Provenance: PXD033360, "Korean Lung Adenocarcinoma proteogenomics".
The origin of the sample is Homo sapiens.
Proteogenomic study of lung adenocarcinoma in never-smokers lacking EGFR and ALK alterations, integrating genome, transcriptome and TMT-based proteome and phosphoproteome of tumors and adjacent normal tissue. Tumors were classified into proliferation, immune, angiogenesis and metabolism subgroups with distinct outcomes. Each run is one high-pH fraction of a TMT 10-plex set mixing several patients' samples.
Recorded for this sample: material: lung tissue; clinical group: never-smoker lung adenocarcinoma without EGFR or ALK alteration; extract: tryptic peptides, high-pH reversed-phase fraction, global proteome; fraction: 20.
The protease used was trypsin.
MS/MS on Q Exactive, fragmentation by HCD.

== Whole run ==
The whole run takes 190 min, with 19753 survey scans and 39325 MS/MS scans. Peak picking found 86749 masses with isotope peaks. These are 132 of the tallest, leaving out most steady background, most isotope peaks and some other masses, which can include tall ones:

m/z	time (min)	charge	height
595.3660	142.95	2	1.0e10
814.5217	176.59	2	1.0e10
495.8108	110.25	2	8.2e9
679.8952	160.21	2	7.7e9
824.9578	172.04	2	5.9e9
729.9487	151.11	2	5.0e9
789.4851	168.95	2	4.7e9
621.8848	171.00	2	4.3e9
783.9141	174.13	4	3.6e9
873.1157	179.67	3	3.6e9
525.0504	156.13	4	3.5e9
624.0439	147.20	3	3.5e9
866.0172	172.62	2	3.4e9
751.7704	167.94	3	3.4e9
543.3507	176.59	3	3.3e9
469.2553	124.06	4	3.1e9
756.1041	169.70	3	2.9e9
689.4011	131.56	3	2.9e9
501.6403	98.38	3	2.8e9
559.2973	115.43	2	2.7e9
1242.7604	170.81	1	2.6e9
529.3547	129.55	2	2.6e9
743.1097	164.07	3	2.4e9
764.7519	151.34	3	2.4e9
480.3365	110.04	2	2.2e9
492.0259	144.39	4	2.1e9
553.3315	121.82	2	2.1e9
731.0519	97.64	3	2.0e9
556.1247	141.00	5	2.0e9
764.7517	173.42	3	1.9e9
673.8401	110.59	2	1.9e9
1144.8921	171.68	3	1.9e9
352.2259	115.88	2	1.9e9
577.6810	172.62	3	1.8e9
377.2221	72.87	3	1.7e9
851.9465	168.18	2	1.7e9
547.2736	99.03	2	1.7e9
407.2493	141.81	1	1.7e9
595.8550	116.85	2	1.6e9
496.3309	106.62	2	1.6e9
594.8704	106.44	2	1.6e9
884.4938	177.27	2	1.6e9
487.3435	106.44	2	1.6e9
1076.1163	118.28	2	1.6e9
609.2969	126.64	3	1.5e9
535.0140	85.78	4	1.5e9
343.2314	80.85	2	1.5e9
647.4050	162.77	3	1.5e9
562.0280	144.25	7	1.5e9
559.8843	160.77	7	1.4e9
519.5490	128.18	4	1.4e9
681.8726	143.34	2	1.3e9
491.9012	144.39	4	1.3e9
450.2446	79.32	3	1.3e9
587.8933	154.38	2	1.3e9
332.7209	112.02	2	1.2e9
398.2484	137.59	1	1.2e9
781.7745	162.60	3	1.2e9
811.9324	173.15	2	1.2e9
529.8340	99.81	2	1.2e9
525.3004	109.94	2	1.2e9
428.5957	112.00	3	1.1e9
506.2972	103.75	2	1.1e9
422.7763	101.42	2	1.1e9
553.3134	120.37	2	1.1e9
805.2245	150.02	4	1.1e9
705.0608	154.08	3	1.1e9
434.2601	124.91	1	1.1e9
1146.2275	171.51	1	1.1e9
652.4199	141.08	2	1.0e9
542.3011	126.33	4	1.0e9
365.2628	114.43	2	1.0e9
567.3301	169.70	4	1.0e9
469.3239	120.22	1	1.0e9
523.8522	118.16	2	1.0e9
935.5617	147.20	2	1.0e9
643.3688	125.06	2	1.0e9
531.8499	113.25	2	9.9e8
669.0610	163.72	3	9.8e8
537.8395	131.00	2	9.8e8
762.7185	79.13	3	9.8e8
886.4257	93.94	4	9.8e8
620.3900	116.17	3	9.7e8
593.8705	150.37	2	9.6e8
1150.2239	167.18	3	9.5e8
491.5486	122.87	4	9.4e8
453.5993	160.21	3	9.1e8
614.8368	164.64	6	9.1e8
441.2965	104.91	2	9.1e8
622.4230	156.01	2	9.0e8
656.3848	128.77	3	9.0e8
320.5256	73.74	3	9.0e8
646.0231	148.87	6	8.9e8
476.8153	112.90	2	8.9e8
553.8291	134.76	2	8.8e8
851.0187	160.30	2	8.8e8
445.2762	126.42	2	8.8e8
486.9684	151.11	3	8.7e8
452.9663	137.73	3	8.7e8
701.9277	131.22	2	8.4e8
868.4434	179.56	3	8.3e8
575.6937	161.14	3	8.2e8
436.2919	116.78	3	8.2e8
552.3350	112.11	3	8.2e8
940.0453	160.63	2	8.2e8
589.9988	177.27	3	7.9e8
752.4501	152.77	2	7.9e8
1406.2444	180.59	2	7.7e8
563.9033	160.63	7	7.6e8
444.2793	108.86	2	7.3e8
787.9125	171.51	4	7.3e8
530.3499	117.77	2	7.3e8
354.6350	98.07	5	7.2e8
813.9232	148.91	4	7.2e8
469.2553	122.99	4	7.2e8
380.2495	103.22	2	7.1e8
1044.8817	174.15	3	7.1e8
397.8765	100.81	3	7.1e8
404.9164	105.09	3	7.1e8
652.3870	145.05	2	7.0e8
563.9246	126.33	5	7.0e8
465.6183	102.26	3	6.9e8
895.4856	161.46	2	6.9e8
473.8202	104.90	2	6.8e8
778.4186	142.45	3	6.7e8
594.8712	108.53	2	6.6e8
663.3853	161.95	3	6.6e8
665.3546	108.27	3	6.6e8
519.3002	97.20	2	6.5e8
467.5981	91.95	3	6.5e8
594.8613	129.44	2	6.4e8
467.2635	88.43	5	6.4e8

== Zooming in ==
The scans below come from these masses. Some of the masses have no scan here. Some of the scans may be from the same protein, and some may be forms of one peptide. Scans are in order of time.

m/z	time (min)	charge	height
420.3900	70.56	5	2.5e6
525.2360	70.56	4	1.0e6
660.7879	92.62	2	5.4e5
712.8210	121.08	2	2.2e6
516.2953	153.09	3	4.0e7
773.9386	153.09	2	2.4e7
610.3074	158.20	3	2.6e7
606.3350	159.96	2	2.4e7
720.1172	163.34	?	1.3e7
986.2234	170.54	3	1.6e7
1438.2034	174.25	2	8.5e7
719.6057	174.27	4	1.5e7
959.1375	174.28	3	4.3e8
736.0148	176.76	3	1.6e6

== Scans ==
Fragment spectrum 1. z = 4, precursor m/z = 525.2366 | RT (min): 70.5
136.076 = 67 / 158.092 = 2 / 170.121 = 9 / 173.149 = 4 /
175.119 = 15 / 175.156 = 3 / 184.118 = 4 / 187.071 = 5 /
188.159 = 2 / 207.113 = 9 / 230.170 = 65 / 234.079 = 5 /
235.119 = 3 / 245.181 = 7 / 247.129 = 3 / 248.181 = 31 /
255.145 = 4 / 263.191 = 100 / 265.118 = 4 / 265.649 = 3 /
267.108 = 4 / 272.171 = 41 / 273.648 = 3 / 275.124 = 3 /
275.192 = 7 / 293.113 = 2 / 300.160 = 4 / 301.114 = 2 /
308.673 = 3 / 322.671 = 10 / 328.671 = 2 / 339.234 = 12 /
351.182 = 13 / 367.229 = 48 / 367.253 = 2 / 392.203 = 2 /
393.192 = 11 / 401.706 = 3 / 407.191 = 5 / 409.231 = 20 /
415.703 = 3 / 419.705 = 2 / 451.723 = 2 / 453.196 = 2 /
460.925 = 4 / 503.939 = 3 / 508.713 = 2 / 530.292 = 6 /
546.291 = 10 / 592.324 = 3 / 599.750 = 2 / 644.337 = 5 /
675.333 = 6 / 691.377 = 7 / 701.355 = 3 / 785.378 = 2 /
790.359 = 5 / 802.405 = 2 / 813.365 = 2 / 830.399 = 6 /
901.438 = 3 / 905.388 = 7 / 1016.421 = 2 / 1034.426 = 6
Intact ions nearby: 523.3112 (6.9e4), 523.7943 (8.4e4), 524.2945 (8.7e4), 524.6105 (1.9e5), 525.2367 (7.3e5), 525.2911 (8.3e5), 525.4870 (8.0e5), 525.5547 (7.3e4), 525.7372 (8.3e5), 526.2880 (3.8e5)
Ions assigned: 175.119 = y1; 272.171 = y2; 409.231 = y3; 546.291 = y4; 273.648 = y4^2; 675.333 = y5; 790.359 = y6; 905.388 = y7; 453.196 = y7^2; 1034.426 = y8; 367.229 = b1; 184.118 = b1^2; 530.292 = b2; 265.649 = b2^2; 644.337 = b3; 322.671 = b3^2; 701.355 = b4; 351.182 = b4^2; 830.399 = b5; 415.703 = b5^2; 901.438 = b6; 158.092 = y1-NH3; 255.145 = y2-NH3; 392.203 = y3-NH3; 1016.421 = y8-H2O; 508.713 = y8-H2O^2; 813.365 = b5-NH3; 407.191 = b5-NH3^2; 339.234 = a1; 802.405 = a5; 187.071 = internal GE; 235.119 = internal HP; 247.129 = internal HH-CO; 265.118 = internal YE-CO; 267.108 = internal EH; 275.124 = internal HH; 293.113 = internal YE; 301.114 = internal NGE; 136.076 = imm Y; 230.170 = intact tag
Proposed peptide: (tmt)-HYNGEAYEDDEHHPR
Match confidence: 99%
Alternatives: none in contention
Source protein: DnaJ homolog subfamily A member 1 (DNAJA1, P31689)

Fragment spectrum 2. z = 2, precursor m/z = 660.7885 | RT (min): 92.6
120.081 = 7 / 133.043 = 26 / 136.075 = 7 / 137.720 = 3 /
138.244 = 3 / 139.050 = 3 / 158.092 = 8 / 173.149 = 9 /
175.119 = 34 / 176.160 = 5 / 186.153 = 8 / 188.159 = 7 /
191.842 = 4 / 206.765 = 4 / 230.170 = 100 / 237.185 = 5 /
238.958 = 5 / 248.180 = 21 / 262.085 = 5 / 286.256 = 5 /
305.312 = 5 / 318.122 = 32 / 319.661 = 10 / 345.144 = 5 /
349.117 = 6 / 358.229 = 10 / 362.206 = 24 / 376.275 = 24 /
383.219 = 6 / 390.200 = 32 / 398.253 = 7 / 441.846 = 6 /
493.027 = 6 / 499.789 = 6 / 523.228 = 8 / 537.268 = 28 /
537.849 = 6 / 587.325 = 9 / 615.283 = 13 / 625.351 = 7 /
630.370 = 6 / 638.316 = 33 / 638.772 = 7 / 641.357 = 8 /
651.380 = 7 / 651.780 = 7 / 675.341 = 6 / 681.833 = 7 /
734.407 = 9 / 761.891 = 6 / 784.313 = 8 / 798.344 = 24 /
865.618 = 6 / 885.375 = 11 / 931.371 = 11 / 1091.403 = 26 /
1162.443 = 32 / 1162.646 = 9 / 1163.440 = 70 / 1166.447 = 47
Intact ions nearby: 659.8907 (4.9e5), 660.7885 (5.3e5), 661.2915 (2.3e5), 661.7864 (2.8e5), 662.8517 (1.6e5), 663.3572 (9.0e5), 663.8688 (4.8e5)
Ions assigned: 175.119 = y1; 523.228 = y4; 784.313 = y6; 931.371 = y7; 390.200 = b1; 537.268 = b2; 638.316 = b3; 798.344 = b4; 885.375 = b5; 158.092 = y1-NH3; 318.122 = y2-NH3; 362.206 = a1; 651.780 = prec-H2O^2; 349.117 = internal TC(cam)S; 120.081 = imm F; 133.043 = imm C(cam); 230.170 = intact tag
Proposed peptide: (tmt)-C(cam)FTC(cam)STC(cam)R
Match confidence: 99%
Alternatives: none in contention
Source protein: LIM domain transcription factor LMO4 (LMO4, P61968)

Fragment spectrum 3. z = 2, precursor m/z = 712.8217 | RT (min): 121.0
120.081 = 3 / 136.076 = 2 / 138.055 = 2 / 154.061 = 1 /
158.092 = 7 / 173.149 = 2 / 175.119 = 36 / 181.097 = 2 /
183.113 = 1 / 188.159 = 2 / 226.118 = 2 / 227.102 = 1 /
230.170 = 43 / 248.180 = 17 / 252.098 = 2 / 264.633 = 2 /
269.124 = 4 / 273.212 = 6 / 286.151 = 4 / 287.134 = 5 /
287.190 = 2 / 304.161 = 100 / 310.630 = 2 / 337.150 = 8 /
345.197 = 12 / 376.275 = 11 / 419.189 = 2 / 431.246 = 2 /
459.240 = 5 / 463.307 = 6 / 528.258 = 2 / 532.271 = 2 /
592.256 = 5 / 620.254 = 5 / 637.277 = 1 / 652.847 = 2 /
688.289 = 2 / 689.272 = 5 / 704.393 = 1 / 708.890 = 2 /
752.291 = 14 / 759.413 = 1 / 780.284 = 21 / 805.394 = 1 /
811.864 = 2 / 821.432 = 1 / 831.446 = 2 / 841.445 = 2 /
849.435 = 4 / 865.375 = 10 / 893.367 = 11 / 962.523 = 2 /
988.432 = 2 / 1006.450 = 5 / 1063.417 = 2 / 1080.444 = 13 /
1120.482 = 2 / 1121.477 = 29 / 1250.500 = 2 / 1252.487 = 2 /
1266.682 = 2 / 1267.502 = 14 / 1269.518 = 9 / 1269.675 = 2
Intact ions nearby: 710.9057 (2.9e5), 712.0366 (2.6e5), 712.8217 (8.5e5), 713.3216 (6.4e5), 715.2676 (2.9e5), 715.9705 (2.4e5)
Ions assigned: 175.119 = y1; 304.161 = y2; 419.189 = y3; 532.271 = y4; 1080.444 = y8; 345.197 = b1; 620.254 = b3; 780.284 = b4; 893.367 = b5; 1006.450 = b6; 1121.477 = b7; 158.092 = y1-NH3; 286.151 = y2-H2O; 287.134 = y2-NH3; 1063.417 = y8-NH3; 592.256 = a3; 752.291 = a4; 865.375 = a5; 230.170 = intact tag
Proposed peptide: (tmt)-DN(deam)C(cam)C(cam)ILDER
Match confidence: 99%
Alternatives: none in contention
Source protein: Fibrinogen gamma chain (FGG, P02679)

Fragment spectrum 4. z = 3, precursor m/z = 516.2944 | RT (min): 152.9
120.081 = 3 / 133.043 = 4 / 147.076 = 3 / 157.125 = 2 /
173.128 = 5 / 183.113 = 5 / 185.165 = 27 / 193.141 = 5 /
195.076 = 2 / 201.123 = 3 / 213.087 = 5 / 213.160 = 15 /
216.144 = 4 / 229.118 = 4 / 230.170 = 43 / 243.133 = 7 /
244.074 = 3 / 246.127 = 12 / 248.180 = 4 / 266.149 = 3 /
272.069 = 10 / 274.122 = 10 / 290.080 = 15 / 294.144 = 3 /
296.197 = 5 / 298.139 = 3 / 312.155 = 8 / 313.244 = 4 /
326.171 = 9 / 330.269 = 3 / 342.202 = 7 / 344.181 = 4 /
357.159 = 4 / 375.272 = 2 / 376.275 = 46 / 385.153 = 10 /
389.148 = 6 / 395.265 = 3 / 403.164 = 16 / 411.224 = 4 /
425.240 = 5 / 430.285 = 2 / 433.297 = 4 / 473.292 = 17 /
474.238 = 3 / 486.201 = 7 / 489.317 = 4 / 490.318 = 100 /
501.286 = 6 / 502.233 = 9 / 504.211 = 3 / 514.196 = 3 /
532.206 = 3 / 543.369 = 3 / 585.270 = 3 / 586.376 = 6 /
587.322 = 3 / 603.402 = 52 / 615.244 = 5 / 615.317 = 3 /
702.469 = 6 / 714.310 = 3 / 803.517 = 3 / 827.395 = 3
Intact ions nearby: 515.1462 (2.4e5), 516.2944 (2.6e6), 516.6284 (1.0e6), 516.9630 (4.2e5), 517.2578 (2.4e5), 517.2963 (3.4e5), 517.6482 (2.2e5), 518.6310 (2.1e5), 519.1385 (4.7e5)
Ions assigned: 376.275 = y1; 490.318 = y2; 603.402 = y3; 702.469 = y4; 803.517 = y5; 213.160 = b2; 342.202 = b3; 502.233 = b4; 615.317 = b5; 473.292 = y2-NH3; 586.376 = y3-NH3; 827.395 = b7-H2O; 185.165 = a2; 474.238 = a4; 587.322 = a5; 173.128 = internal TV-CO; 183.113 = internal TV-H2O; 201.123 = internal TV; 229.118 = internal VE; 243.133 = internal LE; 246.127 = internal C(cam)L-CO; 272.069 = internal EC(cam)-H2O; 274.122 = internal C(cam)L; 290.080 = internal EC(cam); 326.171 = internal LET-H2O; 344.181 = internal LET; 385.153 = internal EC(cam)L-H2O; 389.148 = internal VEC(cam); 403.164 = internal EC(cam)L; 504.211 = internal C(cam)LET; 532.206 = internal EC(cam)LE; 133.043 = imm C(cam); 230.170 = intact tag
Proposed peptide: LVEC(cam)LETVLNK(tmt)
Match confidence: 99%
Alternatives: none in contention
Source protein: AP-2 complex subunit alpha-1 (AP2A1, O95782)

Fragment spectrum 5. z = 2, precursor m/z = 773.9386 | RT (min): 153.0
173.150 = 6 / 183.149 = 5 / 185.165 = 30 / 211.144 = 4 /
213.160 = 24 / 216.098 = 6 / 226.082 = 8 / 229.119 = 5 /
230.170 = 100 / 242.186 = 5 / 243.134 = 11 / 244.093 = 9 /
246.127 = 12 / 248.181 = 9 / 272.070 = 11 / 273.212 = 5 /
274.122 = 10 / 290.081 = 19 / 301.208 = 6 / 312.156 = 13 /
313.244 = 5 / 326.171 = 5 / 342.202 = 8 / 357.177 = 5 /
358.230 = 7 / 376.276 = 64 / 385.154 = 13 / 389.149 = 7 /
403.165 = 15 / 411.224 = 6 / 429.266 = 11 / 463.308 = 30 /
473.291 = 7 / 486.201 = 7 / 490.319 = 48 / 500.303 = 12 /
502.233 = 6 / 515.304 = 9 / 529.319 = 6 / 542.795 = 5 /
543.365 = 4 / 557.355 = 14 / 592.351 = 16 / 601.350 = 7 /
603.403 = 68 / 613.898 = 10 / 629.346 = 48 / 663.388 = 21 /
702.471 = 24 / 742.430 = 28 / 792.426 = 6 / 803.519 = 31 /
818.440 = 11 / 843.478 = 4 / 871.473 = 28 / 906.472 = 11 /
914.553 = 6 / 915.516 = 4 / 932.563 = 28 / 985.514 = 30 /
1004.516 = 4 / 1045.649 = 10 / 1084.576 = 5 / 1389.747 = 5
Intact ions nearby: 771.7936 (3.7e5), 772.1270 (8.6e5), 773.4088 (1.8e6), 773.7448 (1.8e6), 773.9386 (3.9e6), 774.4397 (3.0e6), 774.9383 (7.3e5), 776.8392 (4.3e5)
The same neutral mass as scan 4, at another charge and at about the same time. Recurring here: scan 4's b2, b3, b4, y1, y2, y3, y4 and y5.
Ions assigned: 376.276 = y1; 490.319 = y2; 603.403 = y3; 702.471 = y4; 803.519 = y5; 932.563 = y6; 1045.649 = y7; 213.160 = b2; 342.202 = b3; 502.233 = b4; 473.291 = y2-NH3; 914.553 = y6-H2O; 185.165 = a2; 385.154 = internal EC(cam)L-H2O; 389.149 = internal VEC(cam); 403.165 = internal EC(cam)L; 230.170 = intact tag
Proposed peptide: LVEC(cam)LETVLNK(tmt)
Match confidence: 99%
Alternatives: none in contention
Source protein: AP-2 complex subunit alpha-1 (AP2A1, O95782)

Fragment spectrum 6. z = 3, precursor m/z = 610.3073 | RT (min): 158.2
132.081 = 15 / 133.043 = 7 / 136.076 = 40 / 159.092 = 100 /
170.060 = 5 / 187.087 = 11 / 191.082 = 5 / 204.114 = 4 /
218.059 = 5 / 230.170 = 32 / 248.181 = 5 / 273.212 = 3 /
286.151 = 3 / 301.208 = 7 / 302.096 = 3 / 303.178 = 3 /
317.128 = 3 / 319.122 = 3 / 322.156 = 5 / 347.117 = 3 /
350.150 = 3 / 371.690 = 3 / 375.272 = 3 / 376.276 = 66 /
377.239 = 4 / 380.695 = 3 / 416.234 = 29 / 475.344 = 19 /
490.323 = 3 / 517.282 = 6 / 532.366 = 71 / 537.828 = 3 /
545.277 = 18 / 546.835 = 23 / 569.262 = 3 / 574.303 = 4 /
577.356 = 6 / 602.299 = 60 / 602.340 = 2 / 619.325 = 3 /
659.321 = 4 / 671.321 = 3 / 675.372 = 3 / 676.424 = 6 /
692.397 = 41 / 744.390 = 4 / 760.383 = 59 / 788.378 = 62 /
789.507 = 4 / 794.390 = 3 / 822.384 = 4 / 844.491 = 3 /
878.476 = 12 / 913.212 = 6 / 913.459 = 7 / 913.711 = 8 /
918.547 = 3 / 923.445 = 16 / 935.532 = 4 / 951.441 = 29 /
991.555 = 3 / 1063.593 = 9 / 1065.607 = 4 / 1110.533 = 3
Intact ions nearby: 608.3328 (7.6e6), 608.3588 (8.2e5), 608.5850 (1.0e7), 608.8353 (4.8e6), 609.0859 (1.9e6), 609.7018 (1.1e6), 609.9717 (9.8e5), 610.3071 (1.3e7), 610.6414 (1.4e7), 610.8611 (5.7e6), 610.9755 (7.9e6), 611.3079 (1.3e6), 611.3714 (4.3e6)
Ions assigned: 376.276 = y1; 475.344 = y2; 532.366 = y3; 692.397 = y4; 878.476 = y5; 301.208 = b1; 416.234 = b2; 545.277 = b3; 602.299 = b4; 788.378 = b5; 951.441 = b6; 675.372 = y4-NH3; 273.212 = a1; 517.282 = a3; 574.303 = a4; 760.383 = a5; 923.445 = a6; 218.059 = internal C(cam)G; 302.096 = internal DEG; 317.128 = internal C(cam)GV; 319.122 = internal WC(cam)-CO; 322.156 = internal WY-CO; 347.117 = internal WC(cam); 350.150 = internal WY; 133.043 = imm C(cam); 136.076 = imm Y; 159.092 = imm W; 230.170 = intact tag
Proposed peptide: (tmt)-ADEGWYWC(cam)GVK(tmt)
Match confidence: 99%
Alternatives: none in contention
Source protein: Polymeric immunoglobulin receptor (PIGR, P01833)

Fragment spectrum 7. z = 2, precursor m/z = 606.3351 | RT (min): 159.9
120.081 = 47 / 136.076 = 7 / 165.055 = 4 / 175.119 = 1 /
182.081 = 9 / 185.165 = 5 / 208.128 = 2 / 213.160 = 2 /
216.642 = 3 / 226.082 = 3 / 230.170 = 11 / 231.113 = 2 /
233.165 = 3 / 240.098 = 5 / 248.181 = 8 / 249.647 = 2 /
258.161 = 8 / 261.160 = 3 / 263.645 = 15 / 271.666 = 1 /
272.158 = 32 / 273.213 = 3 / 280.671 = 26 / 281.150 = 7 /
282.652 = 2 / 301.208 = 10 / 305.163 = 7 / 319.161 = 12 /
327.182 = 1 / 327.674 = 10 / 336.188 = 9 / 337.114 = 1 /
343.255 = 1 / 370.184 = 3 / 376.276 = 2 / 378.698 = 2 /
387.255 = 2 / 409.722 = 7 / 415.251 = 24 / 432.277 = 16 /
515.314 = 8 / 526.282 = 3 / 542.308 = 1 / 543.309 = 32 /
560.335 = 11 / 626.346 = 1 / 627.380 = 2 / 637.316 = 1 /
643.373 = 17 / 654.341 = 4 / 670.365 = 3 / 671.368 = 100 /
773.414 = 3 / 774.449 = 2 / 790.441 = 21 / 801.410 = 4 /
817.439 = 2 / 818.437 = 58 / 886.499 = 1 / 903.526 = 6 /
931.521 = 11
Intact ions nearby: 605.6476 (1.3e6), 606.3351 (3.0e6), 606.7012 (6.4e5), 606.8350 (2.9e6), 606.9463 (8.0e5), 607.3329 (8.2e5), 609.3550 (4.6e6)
Ions assigned: 182.081 = y1; 281.150 = y2; 301.208 = b1; 415.251 = b2; 543.309 = b3; 671.368 = b4; 818.437 = b5; 931.521 = b6; 526.282 = b3-NH3; 654.341 = b4-NH3; 801.410 = b5-NH3; 273.213 = a1; 387.255 = a2; 515.314 = a3; 643.373 = a4; 790.441 = a5; 903.526 = a6; 185.165 = internal LV-CO; 213.160 = internal LV; 233.165 = internal FL-CO; 261.160 = internal FL; 120.081 = imm F; 136.076 = imm Y; 230.170 = intact tag
Proposed peptide: (tmt)-ANQQFLVY
Match confidence: 99%
Alternatives: none in contention
Source protein: Fibrinogen gamma chain (FGG, P02679)

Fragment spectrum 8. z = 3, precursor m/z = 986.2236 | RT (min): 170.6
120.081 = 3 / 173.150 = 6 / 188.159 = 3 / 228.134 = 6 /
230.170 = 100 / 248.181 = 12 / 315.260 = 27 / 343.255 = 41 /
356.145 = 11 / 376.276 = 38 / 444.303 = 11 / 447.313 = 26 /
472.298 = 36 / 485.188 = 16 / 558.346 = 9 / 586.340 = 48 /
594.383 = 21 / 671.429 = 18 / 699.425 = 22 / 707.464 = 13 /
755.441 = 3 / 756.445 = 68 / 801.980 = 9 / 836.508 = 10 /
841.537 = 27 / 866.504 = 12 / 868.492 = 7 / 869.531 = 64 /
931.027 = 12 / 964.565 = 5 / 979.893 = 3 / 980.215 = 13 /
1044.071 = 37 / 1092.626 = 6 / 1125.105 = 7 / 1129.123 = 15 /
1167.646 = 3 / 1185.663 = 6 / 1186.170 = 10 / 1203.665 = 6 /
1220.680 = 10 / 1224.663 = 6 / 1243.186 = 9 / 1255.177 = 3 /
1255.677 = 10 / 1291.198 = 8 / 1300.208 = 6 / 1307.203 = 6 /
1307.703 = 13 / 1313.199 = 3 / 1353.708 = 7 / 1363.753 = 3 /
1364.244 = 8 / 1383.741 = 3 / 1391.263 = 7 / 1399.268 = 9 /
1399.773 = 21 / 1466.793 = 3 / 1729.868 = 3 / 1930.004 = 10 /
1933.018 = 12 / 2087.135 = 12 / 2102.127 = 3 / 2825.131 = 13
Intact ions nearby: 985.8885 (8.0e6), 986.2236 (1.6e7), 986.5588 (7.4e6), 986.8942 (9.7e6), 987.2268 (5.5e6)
Ions assigned: 376.276 = y1; 447.313 = y2; 594.383 = y3; 707.464 = y4; 836.508 = y5; 964.565 = y6; 1092.626 = y7; 1220.680 = y8; 801.980 = y11^2; 866.504 = y12^2; 931.027 = y13^2; 2087.135 = y15; 1044.071 = y15^2; 1129.123 = y17^2; 1185.663 = y18^2; 1307.203 = y20^2; 343.255 = b1; 472.298 = b2; 586.340 = b3; 699.425 = b4; 756.445 = b5; 869.531 = b6; 1224.663 = b9; 1353.708 = b10; 1466.793 = b11; 868.492 = b13^2; 1125.105 = b17^2; 1255.177 = b19^2; 1203.665 = y8-NH3; 2102.127 = b16-H2O; 315.260 = a1; 444.303 = a2; 558.346 = a3; 671.429 = a4; 841.537 = a6; 979.893 = prec-H2O^3; 980.215 = prec-NH3^3; 228.134 = internal NL; 356.145 = internal PEE; 485.188 = internal PEEE; 120.081 = imm F; 230.170 = intact tag; 1186.170 = y18^2 13C; 1255.677 = b19^2 13C; 1307.703 = y20^2 13C
Proposed peptide: (tmt)-LENLGIPEEELLRQQQELFAK(tmt) selected as M+1
Match confidence: 99%
Alternatives: none in contention
Source protein: Protein Dr1 (DR1, Q01658)

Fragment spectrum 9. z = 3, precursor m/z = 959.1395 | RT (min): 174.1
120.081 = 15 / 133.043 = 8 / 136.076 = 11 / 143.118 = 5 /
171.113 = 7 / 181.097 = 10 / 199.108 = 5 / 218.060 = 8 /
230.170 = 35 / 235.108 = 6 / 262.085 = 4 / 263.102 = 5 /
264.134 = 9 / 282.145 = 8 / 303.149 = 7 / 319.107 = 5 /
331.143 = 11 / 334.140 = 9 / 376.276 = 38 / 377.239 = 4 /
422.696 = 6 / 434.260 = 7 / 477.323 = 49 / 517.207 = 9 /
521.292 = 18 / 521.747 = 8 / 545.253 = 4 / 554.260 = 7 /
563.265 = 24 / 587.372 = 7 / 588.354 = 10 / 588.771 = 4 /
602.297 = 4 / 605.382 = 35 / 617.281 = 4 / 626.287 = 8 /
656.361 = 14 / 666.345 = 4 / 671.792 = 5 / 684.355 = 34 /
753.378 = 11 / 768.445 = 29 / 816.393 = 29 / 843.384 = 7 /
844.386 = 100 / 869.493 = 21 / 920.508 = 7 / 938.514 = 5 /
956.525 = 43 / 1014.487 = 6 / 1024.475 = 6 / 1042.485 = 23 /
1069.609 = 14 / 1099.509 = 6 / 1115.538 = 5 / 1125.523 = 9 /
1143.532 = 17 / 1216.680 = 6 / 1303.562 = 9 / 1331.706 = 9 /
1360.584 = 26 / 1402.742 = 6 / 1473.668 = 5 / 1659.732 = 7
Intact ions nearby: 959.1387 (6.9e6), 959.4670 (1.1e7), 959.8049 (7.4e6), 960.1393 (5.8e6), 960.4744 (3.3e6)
Ions assigned: 376.276 = y1; 477.323 = y2; 605.382 = y3; 768.445 = y4; 869.493 = y5; 956.525 = y6; 1069.609 = y7; 1216.680 = y8; 1331.706 = y9; 1402.742 = y10; 377.239 = b1; 434.260 = b2; 521.292 = b3; 684.355 = b4; 844.386 = b5; 1042.485 = b7; 1143.532 = b8; 1303.562 = b9; 1360.584 = b10; 1473.668 = b11; 1659.732 = b13; 587.372 = y3-H2O; 588.354 = y3-NH3; 938.514 = y6-H2O; 1024.475 = b7-H2O; 1125.523 = b8-H2O; 656.361 = a4; 816.393 = a5; 1014.487 = a7; 1115.538 = a8; 143.118 = internal GI-CO; 171.113 = internal GI; 181.097 = internal PT-H2O; 199.108 = internal PT; 218.060 = internal C(cam)G; 235.108 = internal DF-CO; 262.085 = internal TC(cam); 263.102 = internal DF; 319.107 = internal TC(cam)G; 331.143 = internal C(cam)GI; 334.140 = internal ADF; 517.207 = internal PTTC(cam)G; 120.081 = imm F; 133.043 = imm C(cam); 136.076 = imm Y; 230.170 = intact tag
Proposed peptide: (tmt)-FGSYC(cam)PTTC(cam)GIADFLSTYQTK(tmt)
Match confidence: 99%
Alternatives: none in contention
Source protein: Fibrinogen gamma chain (FGG, P02679)

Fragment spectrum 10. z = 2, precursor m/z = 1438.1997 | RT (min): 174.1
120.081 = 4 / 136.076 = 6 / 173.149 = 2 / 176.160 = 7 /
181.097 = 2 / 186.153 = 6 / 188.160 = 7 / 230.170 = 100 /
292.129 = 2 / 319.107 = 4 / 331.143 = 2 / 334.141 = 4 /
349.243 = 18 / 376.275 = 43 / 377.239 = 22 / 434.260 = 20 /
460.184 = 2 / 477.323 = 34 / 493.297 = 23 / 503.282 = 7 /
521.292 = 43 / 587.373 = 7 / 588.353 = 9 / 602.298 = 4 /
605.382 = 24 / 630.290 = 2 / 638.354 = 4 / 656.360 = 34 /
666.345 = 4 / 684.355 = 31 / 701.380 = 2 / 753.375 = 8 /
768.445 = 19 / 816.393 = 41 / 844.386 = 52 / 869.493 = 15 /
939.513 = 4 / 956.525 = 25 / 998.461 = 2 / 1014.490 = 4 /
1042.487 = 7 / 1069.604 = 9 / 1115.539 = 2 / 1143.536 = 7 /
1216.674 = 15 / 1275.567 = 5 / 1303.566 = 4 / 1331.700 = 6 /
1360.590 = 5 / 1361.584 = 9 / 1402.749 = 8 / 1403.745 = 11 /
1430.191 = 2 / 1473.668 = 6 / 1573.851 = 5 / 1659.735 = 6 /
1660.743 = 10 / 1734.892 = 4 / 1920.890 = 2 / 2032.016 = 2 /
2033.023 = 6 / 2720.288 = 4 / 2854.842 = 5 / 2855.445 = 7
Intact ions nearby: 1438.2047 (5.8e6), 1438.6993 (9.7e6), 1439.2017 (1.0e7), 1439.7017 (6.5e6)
The same neutral mass as scan 9, in a different charge state and at about the same time. Recurring here: scan 9's y3, y4, y5, y6, y7, y8, y9 and y10.
Ions assigned: 376.275 = y1; 477.323 = y2; 605.382 = y3; 768.445 = y4; 869.493 = y5; 956.525 = y6; 1069.604 = y7; 1216.674 = y8; 1331.700 = y9; 1402.749 = y10; 2032.016 = y16; 377.239 = b1; 434.260 = b2; 521.292 = b3; 684.355 = b4; 844.386 = b5; 1042.487 = b7; 1143.536 = b8; 1303.566 = b9; 1360.590 = b10; 1473.668 = b11; 1659.735 = b13; 587.373 = y3-H2O; 588.353 = y3-NH3; 503.282 = b3-H2O; 666.345 = b4-H2O; 349.243 = a1; 493.297 = a3; 656.360 = a4; 816.393 = a5; 1014.490 = a7; 1115.539 = a8; 1275.567 = a9; 292.129 = internal YQ; 319.107 = internal TC(cam)G; 331.143 = internal C(cam)GI; 334.141 = internal ADF; 460.184 = internal C(cam)PTT; 630.290 = internal PTTC(cam)GI; 120.081 = imm F; 136.076 = imm Y; 230.170 = intact tag; 1403.745 = y10 13C; 1660.743 = b13 13C; 2033.023 = y16 13C
Proposed peptide: (tmt)-FGSYC(cam)PTTC(cam)GIADFLSTYQTK(tmt)
Match confidence: 99%
Alternatives: none in contention
Source protein: Fibrinogen gamma chain (FGG, P02679)

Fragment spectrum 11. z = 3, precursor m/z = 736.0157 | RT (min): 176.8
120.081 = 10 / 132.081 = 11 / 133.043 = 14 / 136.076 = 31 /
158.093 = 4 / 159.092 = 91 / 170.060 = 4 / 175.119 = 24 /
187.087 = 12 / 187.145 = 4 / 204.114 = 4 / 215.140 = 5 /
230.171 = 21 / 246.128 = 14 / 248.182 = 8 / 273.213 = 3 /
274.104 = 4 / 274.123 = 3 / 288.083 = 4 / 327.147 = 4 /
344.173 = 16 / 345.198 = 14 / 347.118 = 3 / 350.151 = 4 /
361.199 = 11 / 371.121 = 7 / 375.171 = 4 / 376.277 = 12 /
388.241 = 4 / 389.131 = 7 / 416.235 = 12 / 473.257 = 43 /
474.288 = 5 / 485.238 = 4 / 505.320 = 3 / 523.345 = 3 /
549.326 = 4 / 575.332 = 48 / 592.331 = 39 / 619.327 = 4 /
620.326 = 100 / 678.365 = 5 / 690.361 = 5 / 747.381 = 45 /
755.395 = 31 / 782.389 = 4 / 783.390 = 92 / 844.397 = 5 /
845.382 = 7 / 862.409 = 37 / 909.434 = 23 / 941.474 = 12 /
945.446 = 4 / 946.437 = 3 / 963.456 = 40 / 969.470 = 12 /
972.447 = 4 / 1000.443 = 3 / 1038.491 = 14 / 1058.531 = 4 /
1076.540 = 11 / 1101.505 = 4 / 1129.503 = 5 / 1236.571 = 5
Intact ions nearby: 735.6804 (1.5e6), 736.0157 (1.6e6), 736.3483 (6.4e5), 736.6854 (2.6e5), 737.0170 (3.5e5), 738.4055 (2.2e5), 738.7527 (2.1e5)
Ions assigned: 175.119 = y1; 361.199 = y2; 474.288 = y3; 575.332 = y4; 690.361 = y5; 747.381 = y6; 862.409 = y7; 963.456 = y8; 1076.540 = y9; 1236.571 = y10; 345.198 = b1; 416.235 = b2; 473.257 = b3; 620.326 = b4; 783.390 = b5; 969.470 = b6; 1129.503 = b7; 158.093 = y1-NH3; 344.173 = y2-NH3; 844.397 = y7-H2O; 845.382 = y7-NH3; 945.446 = y8-H2O; 946.437 = y8-NH3; 1058.531 = y9-H2O; 388.241 = a2; 592.331 = a4; 755.395 = a5; 941.474 = a6; 1101.505 = a7; 187.145 = internal LT-CO; 215.140 = internal LT; 246.128 = internal C(cam)L-CO; 274.104 = internal TN(deam)G; 274.123 = internal C(cam)L; 288.083 = internal N(deam)GD; 347.118 = internal WC(cam); 350.151 = internal YW; 375.171 = internal C(cam)LT; 389.131 = internal TN(deam)GD; 120.081 = imm F; 133.043 = imm C(cam); 136.076 = imm Y; 159.092 = imm W; 230.171 = intact tag
Proposed peptide: (tmt)-DAGFYWC(cam)LTN(deam)GDTLWR selected as M+1
Match confidence: 90%
Alternatives: none in contention
Source protein: Polymeric immunoglobulin receptor (PIGR, P01833)

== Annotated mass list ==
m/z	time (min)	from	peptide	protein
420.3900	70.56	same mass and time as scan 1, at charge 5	(tmt)-HYNGEAYEDDEHHPR	DNAJA1
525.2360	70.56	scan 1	(tmt)-HYNGEAYEDDEHHPR	DNAJA1
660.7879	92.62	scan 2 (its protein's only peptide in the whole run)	(tmt)-C(cam)FTC(cam)STC(cam)R	LMO4 (rests on one peptide)
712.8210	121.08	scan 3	(tmt)-DN(deam)C(cam)C(cam)ILDER	FGG
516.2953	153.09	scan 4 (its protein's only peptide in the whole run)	LVEC(cam)LETVLNK(tmt)	AP2A1 (rests on one peptide)
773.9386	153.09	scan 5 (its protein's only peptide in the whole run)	LVEC(cam)LETVLNK(tmt)	AP2A1 (rests on one peptide)
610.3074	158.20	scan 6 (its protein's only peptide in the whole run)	(tmt)-ADEGWYWC(cam)GVK(tmt)	PIGR (rests on one peptide)
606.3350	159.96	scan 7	(tmt)-ANQQFLVY	FGG
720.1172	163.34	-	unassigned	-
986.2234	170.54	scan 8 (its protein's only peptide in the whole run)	(tmt)-LENLGIPEEELLRQQQELFAK(tmt) selected as M+1	DR1 (rests on one peptide)
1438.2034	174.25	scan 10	(tmt)-FGSYC(cam)PTTC(cam)GIADFLSTYQTK(tmt)	FGG
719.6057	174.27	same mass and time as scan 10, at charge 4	(tmt)-FGSYC(cam)PTTC(cam)GIADFLSTYQTK(tmt)	FGG
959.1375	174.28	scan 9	(tmt)-FGSYC(cam)PTTC(cam)GIADFLSTYQTK(tmt)	FGG
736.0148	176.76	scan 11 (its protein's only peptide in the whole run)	(tmt)-DAGFYWC(cam)LTN(deam)GDTLWR selected as M+1	PIGR (rests on one peptide)

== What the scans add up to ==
- Scans 3, 7, 9 and 10: 3 peptides of Fibrinogen gamma chain (FGG, P02679). These scans cover residues 32-61 and 200-207 of its 453 residues.
- Scans 6 and 11: 2 peptides of Polymeric immunoglobulin receptor (PIGR, P01833). These scans cover residues 435-450 and 537-547 of its 764 residues.